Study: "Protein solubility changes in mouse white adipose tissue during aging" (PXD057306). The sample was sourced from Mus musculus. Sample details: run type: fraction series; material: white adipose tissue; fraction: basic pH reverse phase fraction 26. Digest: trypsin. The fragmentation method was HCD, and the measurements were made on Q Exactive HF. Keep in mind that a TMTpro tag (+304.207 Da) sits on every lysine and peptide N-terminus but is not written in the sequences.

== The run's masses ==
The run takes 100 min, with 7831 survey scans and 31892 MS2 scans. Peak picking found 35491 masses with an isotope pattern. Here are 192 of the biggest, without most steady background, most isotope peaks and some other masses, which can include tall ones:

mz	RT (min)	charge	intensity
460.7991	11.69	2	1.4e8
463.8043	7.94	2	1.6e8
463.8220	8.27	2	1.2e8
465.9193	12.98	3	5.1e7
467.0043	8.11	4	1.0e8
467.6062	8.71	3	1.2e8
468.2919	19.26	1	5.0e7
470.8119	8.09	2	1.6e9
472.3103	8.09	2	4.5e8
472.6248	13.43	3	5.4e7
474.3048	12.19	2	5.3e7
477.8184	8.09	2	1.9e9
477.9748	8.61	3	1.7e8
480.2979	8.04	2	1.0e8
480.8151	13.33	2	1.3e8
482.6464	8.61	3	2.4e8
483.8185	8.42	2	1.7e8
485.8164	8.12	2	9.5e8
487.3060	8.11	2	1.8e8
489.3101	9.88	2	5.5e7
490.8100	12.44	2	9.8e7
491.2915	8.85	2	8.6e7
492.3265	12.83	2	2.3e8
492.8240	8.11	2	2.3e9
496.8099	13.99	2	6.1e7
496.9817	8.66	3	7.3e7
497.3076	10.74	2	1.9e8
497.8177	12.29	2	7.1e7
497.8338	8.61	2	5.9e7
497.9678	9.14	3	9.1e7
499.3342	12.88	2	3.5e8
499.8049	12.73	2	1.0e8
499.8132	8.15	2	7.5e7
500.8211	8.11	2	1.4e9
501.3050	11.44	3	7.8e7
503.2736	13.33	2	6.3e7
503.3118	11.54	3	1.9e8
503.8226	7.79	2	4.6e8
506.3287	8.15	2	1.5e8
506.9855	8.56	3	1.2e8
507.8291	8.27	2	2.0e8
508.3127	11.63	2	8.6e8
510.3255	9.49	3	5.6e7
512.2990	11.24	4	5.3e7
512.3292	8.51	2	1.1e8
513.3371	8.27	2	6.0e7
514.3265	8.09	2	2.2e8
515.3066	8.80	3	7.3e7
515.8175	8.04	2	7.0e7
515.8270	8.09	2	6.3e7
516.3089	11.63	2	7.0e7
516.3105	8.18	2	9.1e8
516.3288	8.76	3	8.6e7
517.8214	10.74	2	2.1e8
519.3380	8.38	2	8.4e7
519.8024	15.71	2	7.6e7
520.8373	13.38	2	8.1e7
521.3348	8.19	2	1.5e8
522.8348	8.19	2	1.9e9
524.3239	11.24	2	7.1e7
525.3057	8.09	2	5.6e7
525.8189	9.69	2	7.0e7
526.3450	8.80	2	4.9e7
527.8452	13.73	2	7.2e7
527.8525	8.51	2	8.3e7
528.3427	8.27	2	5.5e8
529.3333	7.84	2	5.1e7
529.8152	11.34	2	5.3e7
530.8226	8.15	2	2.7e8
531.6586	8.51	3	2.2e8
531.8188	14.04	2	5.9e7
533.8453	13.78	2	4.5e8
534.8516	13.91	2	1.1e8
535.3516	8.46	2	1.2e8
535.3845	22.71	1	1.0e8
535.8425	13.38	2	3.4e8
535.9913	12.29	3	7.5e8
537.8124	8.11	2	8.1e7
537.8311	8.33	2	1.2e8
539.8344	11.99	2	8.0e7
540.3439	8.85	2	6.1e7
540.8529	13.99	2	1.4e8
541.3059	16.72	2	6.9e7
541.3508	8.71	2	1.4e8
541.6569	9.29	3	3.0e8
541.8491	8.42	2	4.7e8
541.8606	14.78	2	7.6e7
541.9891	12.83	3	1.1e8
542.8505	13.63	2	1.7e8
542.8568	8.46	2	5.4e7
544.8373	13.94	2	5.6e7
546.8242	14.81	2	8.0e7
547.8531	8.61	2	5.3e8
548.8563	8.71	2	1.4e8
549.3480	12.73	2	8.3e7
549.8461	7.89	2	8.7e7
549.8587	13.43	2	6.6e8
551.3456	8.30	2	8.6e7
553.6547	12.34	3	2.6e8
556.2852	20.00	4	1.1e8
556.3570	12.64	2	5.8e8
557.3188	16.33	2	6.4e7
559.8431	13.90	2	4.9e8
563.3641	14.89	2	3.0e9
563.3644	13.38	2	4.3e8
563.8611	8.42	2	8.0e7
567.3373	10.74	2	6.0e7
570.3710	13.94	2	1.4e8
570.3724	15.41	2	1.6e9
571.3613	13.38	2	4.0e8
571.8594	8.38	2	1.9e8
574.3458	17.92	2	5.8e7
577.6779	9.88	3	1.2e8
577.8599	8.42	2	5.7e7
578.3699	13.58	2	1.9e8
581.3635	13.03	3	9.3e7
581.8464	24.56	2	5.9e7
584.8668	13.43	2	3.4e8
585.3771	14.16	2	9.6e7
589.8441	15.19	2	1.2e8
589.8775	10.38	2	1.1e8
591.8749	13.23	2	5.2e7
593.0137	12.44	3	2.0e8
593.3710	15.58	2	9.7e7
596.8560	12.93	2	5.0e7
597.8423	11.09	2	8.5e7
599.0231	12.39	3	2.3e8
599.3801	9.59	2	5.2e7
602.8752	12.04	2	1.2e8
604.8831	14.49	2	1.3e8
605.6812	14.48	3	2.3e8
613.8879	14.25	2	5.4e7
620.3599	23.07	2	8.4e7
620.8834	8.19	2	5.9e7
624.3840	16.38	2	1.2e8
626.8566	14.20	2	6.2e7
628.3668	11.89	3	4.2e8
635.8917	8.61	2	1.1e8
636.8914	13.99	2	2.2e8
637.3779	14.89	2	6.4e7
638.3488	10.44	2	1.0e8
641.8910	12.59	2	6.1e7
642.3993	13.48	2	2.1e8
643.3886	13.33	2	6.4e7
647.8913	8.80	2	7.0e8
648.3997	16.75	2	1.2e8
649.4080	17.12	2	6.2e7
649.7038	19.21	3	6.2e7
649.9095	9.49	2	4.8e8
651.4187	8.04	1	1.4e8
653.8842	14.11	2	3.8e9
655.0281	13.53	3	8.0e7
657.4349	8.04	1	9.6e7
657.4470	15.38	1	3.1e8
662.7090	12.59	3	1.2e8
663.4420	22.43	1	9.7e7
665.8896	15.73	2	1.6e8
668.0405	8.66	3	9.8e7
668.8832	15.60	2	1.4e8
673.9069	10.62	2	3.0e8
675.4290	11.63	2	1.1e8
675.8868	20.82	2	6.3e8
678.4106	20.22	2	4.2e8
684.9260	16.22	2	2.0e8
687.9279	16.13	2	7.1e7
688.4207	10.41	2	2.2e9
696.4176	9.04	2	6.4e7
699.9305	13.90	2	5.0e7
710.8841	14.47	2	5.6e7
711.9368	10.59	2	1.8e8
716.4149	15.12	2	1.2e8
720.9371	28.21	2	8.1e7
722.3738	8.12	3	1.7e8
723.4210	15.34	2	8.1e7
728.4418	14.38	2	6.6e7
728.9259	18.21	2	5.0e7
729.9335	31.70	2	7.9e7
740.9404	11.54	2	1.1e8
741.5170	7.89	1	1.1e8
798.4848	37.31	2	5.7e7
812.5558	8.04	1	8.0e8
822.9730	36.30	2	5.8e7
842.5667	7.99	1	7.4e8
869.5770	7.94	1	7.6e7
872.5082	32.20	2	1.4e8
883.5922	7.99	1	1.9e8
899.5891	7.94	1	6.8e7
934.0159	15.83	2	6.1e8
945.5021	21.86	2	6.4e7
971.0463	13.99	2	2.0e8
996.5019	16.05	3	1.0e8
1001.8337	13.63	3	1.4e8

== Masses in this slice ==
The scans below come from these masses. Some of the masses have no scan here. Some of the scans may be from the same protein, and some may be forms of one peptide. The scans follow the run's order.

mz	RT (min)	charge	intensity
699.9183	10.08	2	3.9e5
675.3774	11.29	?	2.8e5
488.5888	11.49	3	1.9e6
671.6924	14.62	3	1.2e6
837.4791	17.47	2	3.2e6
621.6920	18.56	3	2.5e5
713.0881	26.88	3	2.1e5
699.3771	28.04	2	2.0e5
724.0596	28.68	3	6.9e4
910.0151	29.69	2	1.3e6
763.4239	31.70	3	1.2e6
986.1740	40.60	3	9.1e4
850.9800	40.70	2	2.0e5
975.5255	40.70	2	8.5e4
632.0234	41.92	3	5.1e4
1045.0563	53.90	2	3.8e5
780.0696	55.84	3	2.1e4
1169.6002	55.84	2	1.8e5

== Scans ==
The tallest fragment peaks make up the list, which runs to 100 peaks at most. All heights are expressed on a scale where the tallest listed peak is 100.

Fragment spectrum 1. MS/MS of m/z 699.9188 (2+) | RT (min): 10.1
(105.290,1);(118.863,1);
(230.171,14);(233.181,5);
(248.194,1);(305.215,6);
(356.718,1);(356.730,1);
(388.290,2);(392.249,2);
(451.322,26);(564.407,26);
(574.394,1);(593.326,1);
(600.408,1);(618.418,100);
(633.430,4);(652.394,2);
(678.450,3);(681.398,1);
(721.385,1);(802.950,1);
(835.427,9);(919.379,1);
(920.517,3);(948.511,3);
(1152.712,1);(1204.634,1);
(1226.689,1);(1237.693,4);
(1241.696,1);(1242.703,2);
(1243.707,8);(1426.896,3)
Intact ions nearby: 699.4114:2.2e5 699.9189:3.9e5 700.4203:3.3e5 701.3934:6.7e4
Call: SNSQNIK
Estimated probability: 0.95
Close rivals: none in contention
Annotation:
mz,ion
451.322,y1
564.407,y2
678.450,y3
392.249,b1
593.326,b3
721.385,b4
835.427,b5
948.511,b6
920.517,a6
305.215,cleaved tag

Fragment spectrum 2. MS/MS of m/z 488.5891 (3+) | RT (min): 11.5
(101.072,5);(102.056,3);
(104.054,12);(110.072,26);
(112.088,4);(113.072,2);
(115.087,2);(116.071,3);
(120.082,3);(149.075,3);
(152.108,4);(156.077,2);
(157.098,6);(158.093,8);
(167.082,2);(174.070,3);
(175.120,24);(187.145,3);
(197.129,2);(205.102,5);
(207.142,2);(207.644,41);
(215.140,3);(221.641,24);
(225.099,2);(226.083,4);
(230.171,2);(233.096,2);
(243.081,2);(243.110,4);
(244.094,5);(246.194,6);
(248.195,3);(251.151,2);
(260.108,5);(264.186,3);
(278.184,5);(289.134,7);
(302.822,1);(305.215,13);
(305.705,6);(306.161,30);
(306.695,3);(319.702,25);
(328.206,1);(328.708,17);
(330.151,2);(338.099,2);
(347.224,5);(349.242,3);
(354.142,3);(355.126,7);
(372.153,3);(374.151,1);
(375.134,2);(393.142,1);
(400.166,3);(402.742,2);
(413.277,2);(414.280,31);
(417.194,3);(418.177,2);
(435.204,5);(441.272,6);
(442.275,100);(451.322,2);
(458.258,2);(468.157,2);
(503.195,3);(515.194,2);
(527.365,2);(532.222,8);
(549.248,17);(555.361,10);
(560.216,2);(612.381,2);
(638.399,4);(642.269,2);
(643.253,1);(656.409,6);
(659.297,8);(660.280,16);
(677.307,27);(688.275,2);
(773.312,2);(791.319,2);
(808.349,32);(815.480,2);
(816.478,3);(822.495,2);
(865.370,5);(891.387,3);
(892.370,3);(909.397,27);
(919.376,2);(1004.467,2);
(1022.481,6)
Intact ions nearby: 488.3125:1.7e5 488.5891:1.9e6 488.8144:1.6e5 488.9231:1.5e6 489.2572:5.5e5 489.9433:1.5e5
Call: HLTMQNEMR
Estimated probability: 0.99
Close rivals: none in contention
Annotation:
mz,ion
175.120,y1
306.161,y2
435.204,y3
549.248,y4
677.307,y5
808.349,y6
909.397,y7
1022.481,y8
442.275,b1
221.641,b1(2+)
555.361,b2
278.184,b2(2+)
656.409,b3
328.708,b3(2+)
458.258,b5(2+)
158.093,y1-NH3
289.134,y2-NH3
417.194,y3-H2O
418.177,y3-NH3
532.222,y4-NH3
659.297,y5-H2O
660.280,y5-NH3
330.151,y5-H2O(2+)
791.319,y6-NH3
891.387,y7-H2O
892.370,y7-NH3
1004.467,y8-H2O
638.399,b3-H2O
319.702,b3-H2O(2+)
414.280,a1
527.365,a2
187.145,internal LT-CO
197.129,internal LT-H2O
205.102,internal TM-CO
215.140,internal LT
226.083,internal NE-H2O
233.096,internal TM
243.110,internal QN
244.094,internal NE
260.108,internal MQ
354.142,internal QNE-H2O
372.153,internal QNE
374.151,internal MQN
375.134,internal NEM
503.195,internal MQNE
101.072,Q immonium
102.056,E immonium
104.054,M immonium
110.072,H immonium
112.088,R-NH3 immonium
305.215,cleaved tag

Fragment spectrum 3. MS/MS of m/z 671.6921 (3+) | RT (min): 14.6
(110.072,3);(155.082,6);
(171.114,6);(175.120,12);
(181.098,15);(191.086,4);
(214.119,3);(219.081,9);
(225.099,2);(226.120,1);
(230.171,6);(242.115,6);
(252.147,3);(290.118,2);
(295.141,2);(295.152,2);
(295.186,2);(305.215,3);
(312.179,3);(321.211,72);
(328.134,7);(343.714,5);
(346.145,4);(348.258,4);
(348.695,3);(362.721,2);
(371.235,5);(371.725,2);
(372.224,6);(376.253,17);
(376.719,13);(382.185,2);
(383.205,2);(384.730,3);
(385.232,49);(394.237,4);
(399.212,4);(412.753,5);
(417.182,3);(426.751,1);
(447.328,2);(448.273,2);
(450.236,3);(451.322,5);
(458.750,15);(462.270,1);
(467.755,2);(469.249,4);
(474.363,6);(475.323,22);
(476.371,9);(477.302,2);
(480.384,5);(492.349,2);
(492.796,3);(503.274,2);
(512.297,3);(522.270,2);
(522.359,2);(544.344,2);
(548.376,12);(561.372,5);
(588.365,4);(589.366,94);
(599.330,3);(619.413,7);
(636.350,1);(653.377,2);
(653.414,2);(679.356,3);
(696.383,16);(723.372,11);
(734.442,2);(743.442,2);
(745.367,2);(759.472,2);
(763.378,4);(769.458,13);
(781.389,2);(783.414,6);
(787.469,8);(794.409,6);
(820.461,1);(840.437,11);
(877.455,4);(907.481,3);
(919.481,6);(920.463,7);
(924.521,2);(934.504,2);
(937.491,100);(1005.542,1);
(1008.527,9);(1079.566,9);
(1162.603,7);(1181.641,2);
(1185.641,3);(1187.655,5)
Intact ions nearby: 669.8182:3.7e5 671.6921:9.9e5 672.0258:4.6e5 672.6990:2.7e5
Call: AVNPTM[+15.9949]AAPGSPSLSHR
Estimated probability: 0.99
Close rivals: none in contention
Annotation:
mz,ion
175.120,y1
312.179,y2
399.212,y3
512.297,y4
599.330,y5
696.383,y6
348.695,y6(2+)
783.414,y7
840.437,y8
937.491,y9
469.249,y9(2+)
1008.527,y10
1079.566,y11
376.253,b1
475.323,b2
589.366,b3
787.469,b5
934.504,b6
1005.542,b7
295.152,y2-NH3
382.185,y3-NH3
679.356,y6-NH3
383.205,y7-H2O(2+)
919.481,y9-H2O
920.463,y9-NH3
1162.603,y12-CH4SO
769.458,b5-H2O
348.258,a1
447.328,a2
561.372,a3
759.472,a5
155.082,internal PG
191.086,internal M[+15.9949]A-CO
214.119,internal VN
219.081,internal M[+15.9949]A
225.099,internal SH
226.120,internal APG
242.115,internal PGS
290.118,internal M[+15.9949]AA
328.134,internal PTM[+15.9949]-H2O
346.145,internal PTM[+15.9949]
417.182,internal PTM[+15.9949]A
522.270,internal PSLSH
110.072,H immonium
305.215,cleaved tag

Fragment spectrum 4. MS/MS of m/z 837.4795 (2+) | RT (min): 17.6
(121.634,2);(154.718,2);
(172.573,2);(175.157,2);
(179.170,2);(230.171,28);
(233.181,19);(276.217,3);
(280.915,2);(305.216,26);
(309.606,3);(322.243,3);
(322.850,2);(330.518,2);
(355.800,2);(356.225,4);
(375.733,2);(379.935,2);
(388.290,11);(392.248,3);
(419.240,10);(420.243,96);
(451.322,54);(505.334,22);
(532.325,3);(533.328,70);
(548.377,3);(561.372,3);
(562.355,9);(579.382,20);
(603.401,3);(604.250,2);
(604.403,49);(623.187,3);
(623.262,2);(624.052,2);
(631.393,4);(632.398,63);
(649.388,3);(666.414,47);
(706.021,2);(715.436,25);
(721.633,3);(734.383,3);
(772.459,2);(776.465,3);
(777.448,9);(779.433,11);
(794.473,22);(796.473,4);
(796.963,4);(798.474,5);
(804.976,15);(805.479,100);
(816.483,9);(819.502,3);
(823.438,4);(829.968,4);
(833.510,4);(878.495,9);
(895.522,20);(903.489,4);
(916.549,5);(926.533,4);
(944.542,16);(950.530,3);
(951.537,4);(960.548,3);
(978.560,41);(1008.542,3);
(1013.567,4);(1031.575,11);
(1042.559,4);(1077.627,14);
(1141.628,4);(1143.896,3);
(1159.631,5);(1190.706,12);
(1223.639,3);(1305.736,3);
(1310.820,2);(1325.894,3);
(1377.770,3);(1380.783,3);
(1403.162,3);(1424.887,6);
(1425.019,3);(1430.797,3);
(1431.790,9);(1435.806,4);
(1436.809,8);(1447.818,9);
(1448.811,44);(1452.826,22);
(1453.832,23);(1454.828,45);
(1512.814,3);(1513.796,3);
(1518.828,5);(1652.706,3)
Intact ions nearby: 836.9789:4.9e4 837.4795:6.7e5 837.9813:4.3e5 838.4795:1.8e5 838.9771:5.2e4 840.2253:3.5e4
Call: DIVM[+15.9949]TQSQK
Estimated probability: 0.99
Close rivals: none in contention
Annotation:
mz,ion
451.322,y1
579.382,y2
666.414,y3
794.473,y4
895.522,y5
1042.559,y6
1141.628,y7
420.243,b1
533.328,b2
632.398,b3
779.433,b4
1008.542,b6
1223.639,b8
561.372,y2-H2O
562.355,y2-NH3
649.388,y3-NH3
776.465,y4-H2O
777.448,y4-NH3
878.495,y5-NH3
978.560,y6-CH4SO
1077.627,y7-CH4SO
1190.706,y8-CH4SO
715.436,b4-CH4SO
816.483,b5-CH4SO
944.542,b6-CH4SO
1031.575,b7-CH4SO
1159.631,b8-CH4SO
392.248,a1
505.334,a2
604.403,a3
805.479,precursor-CH4SO(2+)
305.216,cleaved tag

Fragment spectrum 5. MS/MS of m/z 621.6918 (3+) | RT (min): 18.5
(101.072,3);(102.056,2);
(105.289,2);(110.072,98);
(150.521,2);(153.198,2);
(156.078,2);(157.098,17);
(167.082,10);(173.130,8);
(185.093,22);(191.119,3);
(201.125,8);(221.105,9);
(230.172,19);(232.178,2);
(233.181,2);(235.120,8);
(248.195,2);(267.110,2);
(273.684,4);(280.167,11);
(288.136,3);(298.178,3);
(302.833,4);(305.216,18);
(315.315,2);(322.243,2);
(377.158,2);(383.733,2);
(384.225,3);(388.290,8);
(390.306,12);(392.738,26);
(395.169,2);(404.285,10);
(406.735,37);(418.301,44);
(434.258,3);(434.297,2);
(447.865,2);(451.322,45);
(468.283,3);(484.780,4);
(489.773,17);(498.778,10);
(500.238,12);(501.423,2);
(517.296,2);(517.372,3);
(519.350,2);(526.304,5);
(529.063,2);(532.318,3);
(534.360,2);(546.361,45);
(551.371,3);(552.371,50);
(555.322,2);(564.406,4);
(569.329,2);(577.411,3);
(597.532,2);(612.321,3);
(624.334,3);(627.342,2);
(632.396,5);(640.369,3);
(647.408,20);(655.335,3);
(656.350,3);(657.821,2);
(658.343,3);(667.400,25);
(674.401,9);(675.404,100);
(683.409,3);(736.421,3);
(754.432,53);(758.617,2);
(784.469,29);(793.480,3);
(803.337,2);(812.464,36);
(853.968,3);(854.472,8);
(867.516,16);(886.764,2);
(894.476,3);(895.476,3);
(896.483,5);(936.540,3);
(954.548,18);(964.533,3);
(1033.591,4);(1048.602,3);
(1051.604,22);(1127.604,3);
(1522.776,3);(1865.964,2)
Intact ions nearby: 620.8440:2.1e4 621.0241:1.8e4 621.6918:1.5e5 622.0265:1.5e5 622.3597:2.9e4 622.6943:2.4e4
Call: IQEHPSLSDTK
Estimated probability: 0.99
Close rivals: none in contention
Annotation:
mz,ion
451.322,y1
552.371,y2
667.400,y3
754.432,y4
867.516,y5
434.258,y5(2+)
954.548,y6
1051.604,y7
526.304,y7(2+)
418.301,b1
546.361,b2
675.404,b3
812.464,b4
406.735,b4(2+)
498.778,b6(2+)
555.322,b7(2+)
656.350,b9(2+)
434.297,y1-NH3
534.360,y2-H2O
736.421,y4-H2O
936.540,y6-H2O
1033.591,y7-H2O
517.296,y7-H2O(2+)
489.773,b6-H2O(2+)
390.306,a1
647.408,a3
784.469,a4
157.098,internal PS-CO
167.082,internal PS-H2O
173.130,internal SL-CO
185.093,internal PS
201.125,internal SL
235.120,internal HP
267.110,internal EH
280.167,internal PSL-H2O
298.178,internal PSL
377.158,internal QEH-H2O
395.169,internal QEH
500.238,internal PSLSD
101.072,Q immonium
102.056,E immonium
110.072,H immonium
305.216,cleaved tag

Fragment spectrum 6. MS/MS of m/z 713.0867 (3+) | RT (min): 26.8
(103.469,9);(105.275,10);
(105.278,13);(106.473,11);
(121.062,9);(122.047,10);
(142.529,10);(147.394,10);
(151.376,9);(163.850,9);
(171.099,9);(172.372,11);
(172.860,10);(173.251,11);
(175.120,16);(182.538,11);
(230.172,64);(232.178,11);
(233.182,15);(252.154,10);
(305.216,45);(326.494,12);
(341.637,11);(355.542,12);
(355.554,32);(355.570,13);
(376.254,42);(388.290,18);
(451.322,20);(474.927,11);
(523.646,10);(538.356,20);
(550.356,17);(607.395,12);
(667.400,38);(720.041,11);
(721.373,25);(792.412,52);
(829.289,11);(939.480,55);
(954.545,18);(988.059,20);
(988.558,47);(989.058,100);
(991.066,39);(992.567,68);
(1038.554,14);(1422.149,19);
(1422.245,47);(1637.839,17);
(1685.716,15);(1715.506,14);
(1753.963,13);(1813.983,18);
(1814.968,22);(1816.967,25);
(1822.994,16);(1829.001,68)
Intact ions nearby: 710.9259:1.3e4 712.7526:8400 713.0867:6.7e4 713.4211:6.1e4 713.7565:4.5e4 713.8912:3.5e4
Call: ASEEAFVKESK
Estimated probability: 0.99
Close rivals: none in contention
Annotation:
mz,ion
451.322,y1
538.356,y2
667.400,y3
550.356,y4(2+)
376.254,b1
721.373,b4
792.412,b5
939.480,b6
1038.554,b7
305.216,cleaved tag

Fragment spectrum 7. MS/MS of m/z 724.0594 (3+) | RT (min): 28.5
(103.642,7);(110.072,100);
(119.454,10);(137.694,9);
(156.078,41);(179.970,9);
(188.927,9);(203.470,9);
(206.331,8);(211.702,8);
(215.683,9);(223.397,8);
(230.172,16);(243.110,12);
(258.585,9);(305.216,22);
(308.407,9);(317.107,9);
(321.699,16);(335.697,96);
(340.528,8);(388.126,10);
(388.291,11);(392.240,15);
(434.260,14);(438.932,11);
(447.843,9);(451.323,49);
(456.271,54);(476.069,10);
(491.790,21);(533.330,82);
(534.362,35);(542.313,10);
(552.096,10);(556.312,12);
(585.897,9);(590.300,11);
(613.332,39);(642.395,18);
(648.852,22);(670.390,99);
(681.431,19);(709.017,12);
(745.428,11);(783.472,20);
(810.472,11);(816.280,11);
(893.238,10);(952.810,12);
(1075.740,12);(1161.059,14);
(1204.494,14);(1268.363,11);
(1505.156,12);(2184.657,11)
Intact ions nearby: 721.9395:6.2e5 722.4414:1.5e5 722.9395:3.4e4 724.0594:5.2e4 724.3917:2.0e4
Call: EVHIQAENAEFM[+15.9949]K
Estimated probability: 0.99
Close rivals: none in contention
Annotation:
mz,ion
451.323,y1
745.428,y3
434.260,b1
533.330,b2
670.390,b3
335.697,b3(2+)
783.472,b4
392.240,b4(2+)
456.271,b5(2+)
491.790,b6(2+)
556.312,b7(2+)
613.332,b8(2+)
648.852,b9(2+)
534.362,y2-CH4SO
681.431,y3-CH4SO
810.472,y4-CH4SO
642.395,a3
110.072,H immonium
305.216,cleaved tag

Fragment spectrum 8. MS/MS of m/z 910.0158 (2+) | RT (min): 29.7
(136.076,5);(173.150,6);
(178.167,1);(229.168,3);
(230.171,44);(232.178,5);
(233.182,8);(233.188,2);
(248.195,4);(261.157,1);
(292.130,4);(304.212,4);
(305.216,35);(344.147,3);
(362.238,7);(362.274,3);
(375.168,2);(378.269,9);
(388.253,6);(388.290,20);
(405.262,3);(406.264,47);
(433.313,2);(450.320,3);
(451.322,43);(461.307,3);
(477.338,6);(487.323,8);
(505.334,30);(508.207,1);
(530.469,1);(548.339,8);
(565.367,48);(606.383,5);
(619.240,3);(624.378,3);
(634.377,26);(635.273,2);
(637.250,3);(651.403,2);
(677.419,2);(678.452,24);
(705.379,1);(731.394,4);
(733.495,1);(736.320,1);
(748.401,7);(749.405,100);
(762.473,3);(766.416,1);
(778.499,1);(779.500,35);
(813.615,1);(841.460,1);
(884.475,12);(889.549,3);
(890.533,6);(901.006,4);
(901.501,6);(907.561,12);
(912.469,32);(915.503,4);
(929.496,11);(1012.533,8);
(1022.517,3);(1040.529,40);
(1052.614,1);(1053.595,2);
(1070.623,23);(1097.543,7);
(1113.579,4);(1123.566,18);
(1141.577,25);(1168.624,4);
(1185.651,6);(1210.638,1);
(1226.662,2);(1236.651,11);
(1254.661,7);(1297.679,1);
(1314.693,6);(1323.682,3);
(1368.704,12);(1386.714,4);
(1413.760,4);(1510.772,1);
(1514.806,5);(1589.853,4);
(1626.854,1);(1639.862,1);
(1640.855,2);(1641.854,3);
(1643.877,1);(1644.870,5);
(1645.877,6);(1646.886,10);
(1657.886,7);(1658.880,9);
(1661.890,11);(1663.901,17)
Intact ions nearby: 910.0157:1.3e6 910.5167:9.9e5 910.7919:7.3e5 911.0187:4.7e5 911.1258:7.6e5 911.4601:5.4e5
Call: TVEDYQTLNK
Estimated probability: 0.99
Close rivals: none in contention
Annotation:
mz,ion
451.322,y1
565.367,y2
678.452,y3
779.500,y4
907.561,y5
1070.623,y6
1185.651,y7
1314.693,y8
1413.760,y9
406.264,b1
505.334,b2
634.377,b3
749.405,b4
912.469,b5
1040.529,b6
1141.577,b7
1254.661,b8
1368.704,b9
433.313,y1-H2O
548.339,y2-NH3
762.473,y4-NH3
889.549,y5-H2O
890.533,y5-NH3
1052.614,y6-H2O
1053.595,y6-NH3
1168.624,y7-NH3
1297.679,y8-NH3
487.323,b2-H2O
731.394,b4-H2O
1022.517,b6-H2O
1123.566,b7-H2O
1236.651,b8-H2O
378.269,a1
477.338,a2
606.383,a3
884.475,a5
1012.533,a6
1113.579,a7
1226.662,a8
901.006,precursor-H2O(2+)
901.501,precursor-NH3(2+)
292.130,internal YQ
344.147,internal VED
508.207,internal DYQT
136.076,Y immonium
305.216,cleaved tag

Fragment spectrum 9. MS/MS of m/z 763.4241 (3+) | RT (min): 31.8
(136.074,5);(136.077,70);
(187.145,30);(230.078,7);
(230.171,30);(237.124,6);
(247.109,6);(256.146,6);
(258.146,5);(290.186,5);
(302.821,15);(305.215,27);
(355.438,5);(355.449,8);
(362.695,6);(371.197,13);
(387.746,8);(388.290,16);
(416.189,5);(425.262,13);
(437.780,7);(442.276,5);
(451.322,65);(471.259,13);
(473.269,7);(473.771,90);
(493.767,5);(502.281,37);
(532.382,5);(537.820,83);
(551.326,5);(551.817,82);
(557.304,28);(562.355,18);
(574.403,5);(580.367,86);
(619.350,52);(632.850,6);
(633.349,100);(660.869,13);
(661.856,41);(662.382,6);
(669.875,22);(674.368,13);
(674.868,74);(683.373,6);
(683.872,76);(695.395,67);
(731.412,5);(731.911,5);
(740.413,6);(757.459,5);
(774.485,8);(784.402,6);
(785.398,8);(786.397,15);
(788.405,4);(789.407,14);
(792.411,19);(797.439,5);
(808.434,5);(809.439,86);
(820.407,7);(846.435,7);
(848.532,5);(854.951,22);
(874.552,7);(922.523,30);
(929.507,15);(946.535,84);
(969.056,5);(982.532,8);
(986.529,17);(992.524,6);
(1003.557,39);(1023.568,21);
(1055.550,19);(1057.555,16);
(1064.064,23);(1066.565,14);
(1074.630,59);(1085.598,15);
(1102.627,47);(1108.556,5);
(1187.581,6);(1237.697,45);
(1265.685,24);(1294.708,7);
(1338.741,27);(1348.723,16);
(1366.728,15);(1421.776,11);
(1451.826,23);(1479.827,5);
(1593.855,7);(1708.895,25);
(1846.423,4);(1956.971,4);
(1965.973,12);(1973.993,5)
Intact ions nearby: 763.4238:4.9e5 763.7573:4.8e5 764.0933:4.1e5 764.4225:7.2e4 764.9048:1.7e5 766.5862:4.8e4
Call: LRAEGDGVYTLNDEK
Estimated probability: 0.99
Close rivals: none in contention
Annotation:
mz,ion
451.322,y1
580.367,y2
695.395,y3
809.439,y4
922.523,y5
1023.568,y6
574.403,b2
774.485,b4
387.746,b4(2+)
946.535,b6
473.771,b6(2+)
1003.557,b7
502.281,b7(2+)
1102.627,b8
551.817,b8(2+)
1265.685,b9
633.349,b9(2+)
1366.728,b10
683.872,b10(2+)
1479.827,b11
740.413,b11(2+)
1593.855,b12
797.439,b12(2+)
1708.895,b13
854.951,b13(2+)
562.355,y2-H2O
792.411,y4-NH3
757.459,b4-NH3
929.507,b6-NH3
986.529,b7-NH3
493.767,b7-NH3(2+)
1085.598,b8-NH3
1348.723,b10-H2O
674.868,b10-H2O(2+)
731.412,b11-H2O(2+)
846.435,b13-NH3(2+)
1074.630,a8
1237.697,a9
1338.741,a10
1451.826,a11
230.078,internal ND
136.077,Y immonium
305.215,cleaved tag
731.911,b11-H2O(2+) iso1

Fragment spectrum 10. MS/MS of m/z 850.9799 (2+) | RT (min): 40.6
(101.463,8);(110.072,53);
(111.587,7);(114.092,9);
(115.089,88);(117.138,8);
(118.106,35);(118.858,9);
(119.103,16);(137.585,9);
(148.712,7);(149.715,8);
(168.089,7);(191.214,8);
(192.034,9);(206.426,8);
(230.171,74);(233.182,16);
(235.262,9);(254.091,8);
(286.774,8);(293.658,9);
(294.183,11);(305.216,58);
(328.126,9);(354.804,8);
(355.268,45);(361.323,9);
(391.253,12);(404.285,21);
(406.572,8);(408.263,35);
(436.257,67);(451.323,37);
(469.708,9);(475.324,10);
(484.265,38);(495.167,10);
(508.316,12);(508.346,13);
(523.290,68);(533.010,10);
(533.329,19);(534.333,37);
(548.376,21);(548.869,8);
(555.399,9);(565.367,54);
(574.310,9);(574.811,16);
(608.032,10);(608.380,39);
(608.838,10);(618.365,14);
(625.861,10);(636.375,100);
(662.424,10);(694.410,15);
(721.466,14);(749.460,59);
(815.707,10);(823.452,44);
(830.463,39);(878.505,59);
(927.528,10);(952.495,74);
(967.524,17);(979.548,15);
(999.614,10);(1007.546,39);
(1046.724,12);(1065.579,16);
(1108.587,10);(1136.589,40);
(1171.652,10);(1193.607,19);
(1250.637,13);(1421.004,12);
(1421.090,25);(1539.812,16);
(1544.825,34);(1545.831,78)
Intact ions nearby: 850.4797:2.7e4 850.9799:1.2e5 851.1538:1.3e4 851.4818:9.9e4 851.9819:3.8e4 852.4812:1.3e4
Call: MSLIEEEGGK
Estimated probability: 0.99
Close rivals: none in contention
Annotation:
mz,ion
451.323,y1
508.346,y2
565.367,y3
694.410,y4
823.452,y5
952.495,y6
1065.579,y7
436.257,b1
523.290,b2
636.375,b3
749.460,b4
878.505,b5
1007.546,b6
1136.589,b7
1193.607,b8
1250.637,b9
618.365,b3-H2O
408.263,a1
608.380,a3
721.466,a4
979.548,a6
1108.587,a7
305.216,cleaved tag

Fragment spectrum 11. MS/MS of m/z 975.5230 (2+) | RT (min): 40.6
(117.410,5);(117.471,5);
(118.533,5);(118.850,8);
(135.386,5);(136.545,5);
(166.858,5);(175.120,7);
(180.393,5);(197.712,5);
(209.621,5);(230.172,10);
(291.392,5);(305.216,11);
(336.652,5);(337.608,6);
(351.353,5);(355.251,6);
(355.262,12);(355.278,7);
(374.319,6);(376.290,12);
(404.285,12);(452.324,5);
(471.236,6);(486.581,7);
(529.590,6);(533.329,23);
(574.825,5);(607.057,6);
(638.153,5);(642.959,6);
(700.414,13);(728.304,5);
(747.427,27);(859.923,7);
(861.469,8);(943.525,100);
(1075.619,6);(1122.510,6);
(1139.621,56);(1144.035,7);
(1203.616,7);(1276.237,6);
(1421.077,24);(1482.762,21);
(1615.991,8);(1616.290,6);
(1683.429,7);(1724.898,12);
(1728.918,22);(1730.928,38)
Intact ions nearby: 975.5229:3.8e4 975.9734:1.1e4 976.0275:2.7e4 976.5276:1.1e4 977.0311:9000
Call: VEVDGGIM[+15.9949]EGGGQILR
Estimated probability: 0.90
Close rivals: none in contention
Annotation:
mz,ion
175.120,y1
700.414,y7
1203.616,y12
404.285,b1
533.329,b2
747.427,b4
861.469,b6
1139.621,y12-CH4SO
1482.762,y15-CH4SO
376.290,a1
943.525,precursor-CH4SO(2+)
305.216,cleaved tag

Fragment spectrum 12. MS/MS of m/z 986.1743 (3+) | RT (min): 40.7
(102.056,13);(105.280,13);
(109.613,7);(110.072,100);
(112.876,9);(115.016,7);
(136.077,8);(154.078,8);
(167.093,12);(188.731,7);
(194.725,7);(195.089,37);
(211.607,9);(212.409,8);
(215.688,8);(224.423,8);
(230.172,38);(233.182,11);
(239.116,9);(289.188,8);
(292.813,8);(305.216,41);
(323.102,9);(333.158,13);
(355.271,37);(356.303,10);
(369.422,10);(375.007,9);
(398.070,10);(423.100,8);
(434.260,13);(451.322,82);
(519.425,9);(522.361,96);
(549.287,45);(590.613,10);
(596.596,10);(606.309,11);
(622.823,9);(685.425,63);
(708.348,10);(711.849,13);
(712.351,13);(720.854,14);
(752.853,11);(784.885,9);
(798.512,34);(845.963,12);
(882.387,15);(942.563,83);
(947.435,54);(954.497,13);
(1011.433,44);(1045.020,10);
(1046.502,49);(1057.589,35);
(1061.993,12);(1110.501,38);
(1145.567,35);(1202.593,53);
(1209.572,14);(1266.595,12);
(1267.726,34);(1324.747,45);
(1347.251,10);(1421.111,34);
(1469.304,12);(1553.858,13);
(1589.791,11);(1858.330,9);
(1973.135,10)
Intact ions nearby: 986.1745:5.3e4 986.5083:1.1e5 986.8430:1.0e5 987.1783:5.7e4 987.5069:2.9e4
Call: EDGM[+15.9949]EEVVGHTQGPLDGSLYAK
Estimated probability: 0.99
Close rivals: none in contention
Annotation:
mz,ion
451.322,y1
522.361,y2
685.425,y3
798.512,y4
942.563,y6
1057.589,y7
1267.726,y9
1324.747,y10
1553.858,y12
845.963,y13(2+)
434.260,b1
549.287,b2
606.309,b3
882.387,b5
1011.433,b6
1110.501,b7
1209.572,b8
1266.595,b9
752.853,b11(2+)
947.435,b6-CH4SO
1046.502,b7-CH4SO
1145.567,b8-CH4SO
1202.593,b9-CH4SO
167.093,internal GH-CO
195.089,internal GH
239.116,internal HT
102.056,E immonium
110.072,H immonium
136.077,Y immonium
305.216,cleaved tag

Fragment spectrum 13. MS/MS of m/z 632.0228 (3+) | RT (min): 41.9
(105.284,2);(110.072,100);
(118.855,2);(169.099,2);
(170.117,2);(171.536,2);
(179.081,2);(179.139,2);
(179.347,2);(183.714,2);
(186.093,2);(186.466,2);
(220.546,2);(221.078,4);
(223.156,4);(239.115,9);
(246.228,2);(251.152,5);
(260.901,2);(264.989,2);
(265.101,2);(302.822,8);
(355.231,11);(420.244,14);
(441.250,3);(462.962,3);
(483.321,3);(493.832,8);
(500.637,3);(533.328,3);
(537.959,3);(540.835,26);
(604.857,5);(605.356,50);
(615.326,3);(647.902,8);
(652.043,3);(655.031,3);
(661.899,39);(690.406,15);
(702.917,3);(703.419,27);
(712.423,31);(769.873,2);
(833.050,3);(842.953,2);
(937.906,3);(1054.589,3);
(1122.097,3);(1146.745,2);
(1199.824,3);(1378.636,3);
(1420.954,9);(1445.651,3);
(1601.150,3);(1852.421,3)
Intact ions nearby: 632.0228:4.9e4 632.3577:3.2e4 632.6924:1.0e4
Call: DIKDEITHISD
Estimated probability: 0.99
Close rivals: none in contention
Annotation:
mz,ion
221.078,y2
420.244,b1
533.328,b2
483.321,b3(2+)
540.835,b4(2+)
605.356,b5(2+)
661.899,b6(2+)
712.423,b7(2+)
703.419,b7-H2O(2+)
223.156,internal HI-CO
239.115,internal TH
251.152,internal HI
110.072,H immonium

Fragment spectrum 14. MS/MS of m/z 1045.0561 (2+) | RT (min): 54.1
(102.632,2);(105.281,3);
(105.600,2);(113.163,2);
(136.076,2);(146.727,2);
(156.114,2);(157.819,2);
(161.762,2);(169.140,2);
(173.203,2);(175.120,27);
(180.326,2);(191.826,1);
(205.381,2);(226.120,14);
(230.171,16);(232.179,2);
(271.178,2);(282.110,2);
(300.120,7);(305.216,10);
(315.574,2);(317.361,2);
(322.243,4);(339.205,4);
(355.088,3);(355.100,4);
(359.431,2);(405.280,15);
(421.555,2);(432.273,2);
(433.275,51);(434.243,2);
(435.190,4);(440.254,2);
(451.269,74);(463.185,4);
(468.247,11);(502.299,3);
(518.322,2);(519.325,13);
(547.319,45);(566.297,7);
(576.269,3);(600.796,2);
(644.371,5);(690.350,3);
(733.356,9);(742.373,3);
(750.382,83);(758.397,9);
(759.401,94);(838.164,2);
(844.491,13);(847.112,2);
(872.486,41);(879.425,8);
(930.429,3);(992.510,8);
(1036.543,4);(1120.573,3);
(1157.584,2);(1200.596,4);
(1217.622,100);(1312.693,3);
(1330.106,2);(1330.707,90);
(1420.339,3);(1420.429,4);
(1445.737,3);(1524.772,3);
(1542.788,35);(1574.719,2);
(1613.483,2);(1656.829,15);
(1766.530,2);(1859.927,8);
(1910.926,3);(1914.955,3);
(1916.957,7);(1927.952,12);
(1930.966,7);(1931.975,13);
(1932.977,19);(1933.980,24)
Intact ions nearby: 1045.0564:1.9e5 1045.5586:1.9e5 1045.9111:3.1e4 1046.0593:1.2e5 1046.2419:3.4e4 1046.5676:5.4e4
Call: QNPDIPQLEPSDYLR
Estimated probability: 0.99
Close rivals: none in contention
Annotation:
mz,ion
175.120,y1
451.269,y3
566.297,y4
750.382,y6
879.425,y7
992.510,y8
1120.573,y9
1217.622,y10
1330.707,y11
1445.737,y12
1542.788,y13
1656.829,y14
433.275,b1
547.319,b2
644.371,b3
759.401,b4
872.486,b5
271.178,y2-NH3
434.243,y3-NH3
733.356,y6-NH3
1200.596,y10-NH3
600.796,y10-NH3(2+)
1312.693,y11-H2O
1524.772,y13-H2O
742.373,b4-NH3
405.280,a1
519.325,a2
844.491,a5
1036.543,precursor-NH3(2+)
226.120,internal PQ
282.110,internal PSD-H2O
300.120,internal PSD
339.205,internal IPQ
463.185,internal PSDY
468.247,internal PQLE
576.269,internal PSDYL
136.076,Y immonium
305.216,cleaved tag

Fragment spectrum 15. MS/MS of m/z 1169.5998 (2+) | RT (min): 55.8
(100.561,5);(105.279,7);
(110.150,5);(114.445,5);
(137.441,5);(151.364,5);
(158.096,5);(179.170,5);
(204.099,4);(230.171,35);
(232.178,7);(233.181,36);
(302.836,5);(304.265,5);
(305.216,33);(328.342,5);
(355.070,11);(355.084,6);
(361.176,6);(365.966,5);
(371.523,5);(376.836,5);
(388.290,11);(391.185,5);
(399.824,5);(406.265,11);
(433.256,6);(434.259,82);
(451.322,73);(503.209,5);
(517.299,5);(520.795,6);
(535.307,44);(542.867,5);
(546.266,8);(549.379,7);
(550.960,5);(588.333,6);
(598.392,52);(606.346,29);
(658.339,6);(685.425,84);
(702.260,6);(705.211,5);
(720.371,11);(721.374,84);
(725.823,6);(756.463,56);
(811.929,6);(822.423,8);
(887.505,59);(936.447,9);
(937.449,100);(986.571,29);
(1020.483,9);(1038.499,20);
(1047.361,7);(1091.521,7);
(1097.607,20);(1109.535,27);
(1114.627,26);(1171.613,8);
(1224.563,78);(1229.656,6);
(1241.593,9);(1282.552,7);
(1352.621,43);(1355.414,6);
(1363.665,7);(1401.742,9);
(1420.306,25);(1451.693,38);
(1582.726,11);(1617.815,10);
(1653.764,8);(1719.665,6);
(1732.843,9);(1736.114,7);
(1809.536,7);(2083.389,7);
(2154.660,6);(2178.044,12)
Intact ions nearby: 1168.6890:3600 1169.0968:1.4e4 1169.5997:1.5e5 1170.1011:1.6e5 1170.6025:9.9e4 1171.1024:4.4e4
Call: ETADTDTADQVMASFK
Estimated probability: 0.99
Close rivals: none in contention
Annotation:
mz,ion
451.322,y1
598.392,y2
685.425,y3
756.463,y4
887.505,y5
986.571,y6
1114.627,y7
1229.656,y8
1401.742,y10
1617.815,y12
1732.843,y13
434.259,b1
535.307,b2
606.346,b3
721.374,b4
822.423,b5
937.449,b6
1038.499,b7
1109.535,b8
1224.563,b9
1352.621,b10
1451.693,b11
1582.726,b12
1653.764,b13
1097.607,y7-NH3
517.299,b2-H2O
588.333,b3-H2O
1020.483,b7-H2O
1091.521,b8-H2O
406.265,a1
305.216,cleaved tag

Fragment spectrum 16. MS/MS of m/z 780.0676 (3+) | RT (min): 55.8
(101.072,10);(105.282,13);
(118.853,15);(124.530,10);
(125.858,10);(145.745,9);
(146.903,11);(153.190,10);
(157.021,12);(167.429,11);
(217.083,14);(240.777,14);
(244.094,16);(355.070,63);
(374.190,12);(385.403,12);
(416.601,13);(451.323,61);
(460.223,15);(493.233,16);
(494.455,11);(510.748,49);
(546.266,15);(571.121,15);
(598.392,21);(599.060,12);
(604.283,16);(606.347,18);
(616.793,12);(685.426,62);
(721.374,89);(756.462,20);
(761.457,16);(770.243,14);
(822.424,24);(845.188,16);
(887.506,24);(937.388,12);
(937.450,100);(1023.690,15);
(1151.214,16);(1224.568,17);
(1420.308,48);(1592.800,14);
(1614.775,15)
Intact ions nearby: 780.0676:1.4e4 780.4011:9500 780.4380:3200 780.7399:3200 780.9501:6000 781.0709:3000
Same neutral mass as scan 15, in a different charge state and at about the same time. The peaks in common include scan 15's b5, b6, b9, y1, y2, y3, y4 and y5.
Call: ETADTDTADQVMASFK
Estimated probability: 0.99
Close rivals: none in contention
Annotation:
mz,ion
451.323,y1
598.392,y2
685.426,y3
756.462,y4
887.506,y5
606.347,b3
721.374,b4
822.424,b5
937.450,b6
1224.568,b9
217.083,internal DT
244.094,internal DQ
101.072,Q immonium

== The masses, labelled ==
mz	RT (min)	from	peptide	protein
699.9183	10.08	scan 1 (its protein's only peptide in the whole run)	SNSQNIK	Dock5 (rests on one peptide)
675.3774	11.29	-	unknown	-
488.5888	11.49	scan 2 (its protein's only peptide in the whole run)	HLTMQNEMR	Plgrkt (rests on one peptide)
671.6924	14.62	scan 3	AVNPTM[+15.9949]AAPGSPSLSHR	Tns1
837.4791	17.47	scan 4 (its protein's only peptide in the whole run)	DIVM[+15.9949]TQSQK	Igkv6-13 (rests on one peptide)
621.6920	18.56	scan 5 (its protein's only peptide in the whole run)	IQEHPSLSDTK	Fam13a (rests on one peptide)
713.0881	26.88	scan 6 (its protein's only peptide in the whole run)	ASEEAFVKESK	Cltb (rests on one peptide)
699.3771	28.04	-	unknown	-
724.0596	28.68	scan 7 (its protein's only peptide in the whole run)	EVHIQAENAEFM[+15.9949]K	Hmox1 (rests on one peptide)
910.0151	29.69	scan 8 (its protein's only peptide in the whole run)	TVEDYQTLNK	H6pd (rests on one peptide)
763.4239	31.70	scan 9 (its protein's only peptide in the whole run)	LRAEGDGVYTLNDEK	Hp (rests on one peptide)
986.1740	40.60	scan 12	EDGM[+15.9949]EEVVGHTQGPLDGSLYAK	Tns1
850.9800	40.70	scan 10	MSLIEEEGGK	Pygl
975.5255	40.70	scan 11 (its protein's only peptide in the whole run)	VEVDGGIM[+15.9949]EGGGQILR	RtcA (rests on one peptide)
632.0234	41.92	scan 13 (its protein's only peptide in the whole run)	DIKDEITHISD	Ikbip (rests on one peptide)
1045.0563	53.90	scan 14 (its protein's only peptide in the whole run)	QNPDIPQLEPSDYLR	Ehhadh (rests on one peptide)
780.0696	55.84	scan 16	ETADTDTADQVMASFK	Actn1
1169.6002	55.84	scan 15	ETADTDTADQVMASFK	Actn1

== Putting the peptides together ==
- Scans 3 and 12: 2 peptides of Tensin-1 (Tns1, E9Q0S6). These scans cover residues 518-539 and 1353-1369 of its 1888 residues.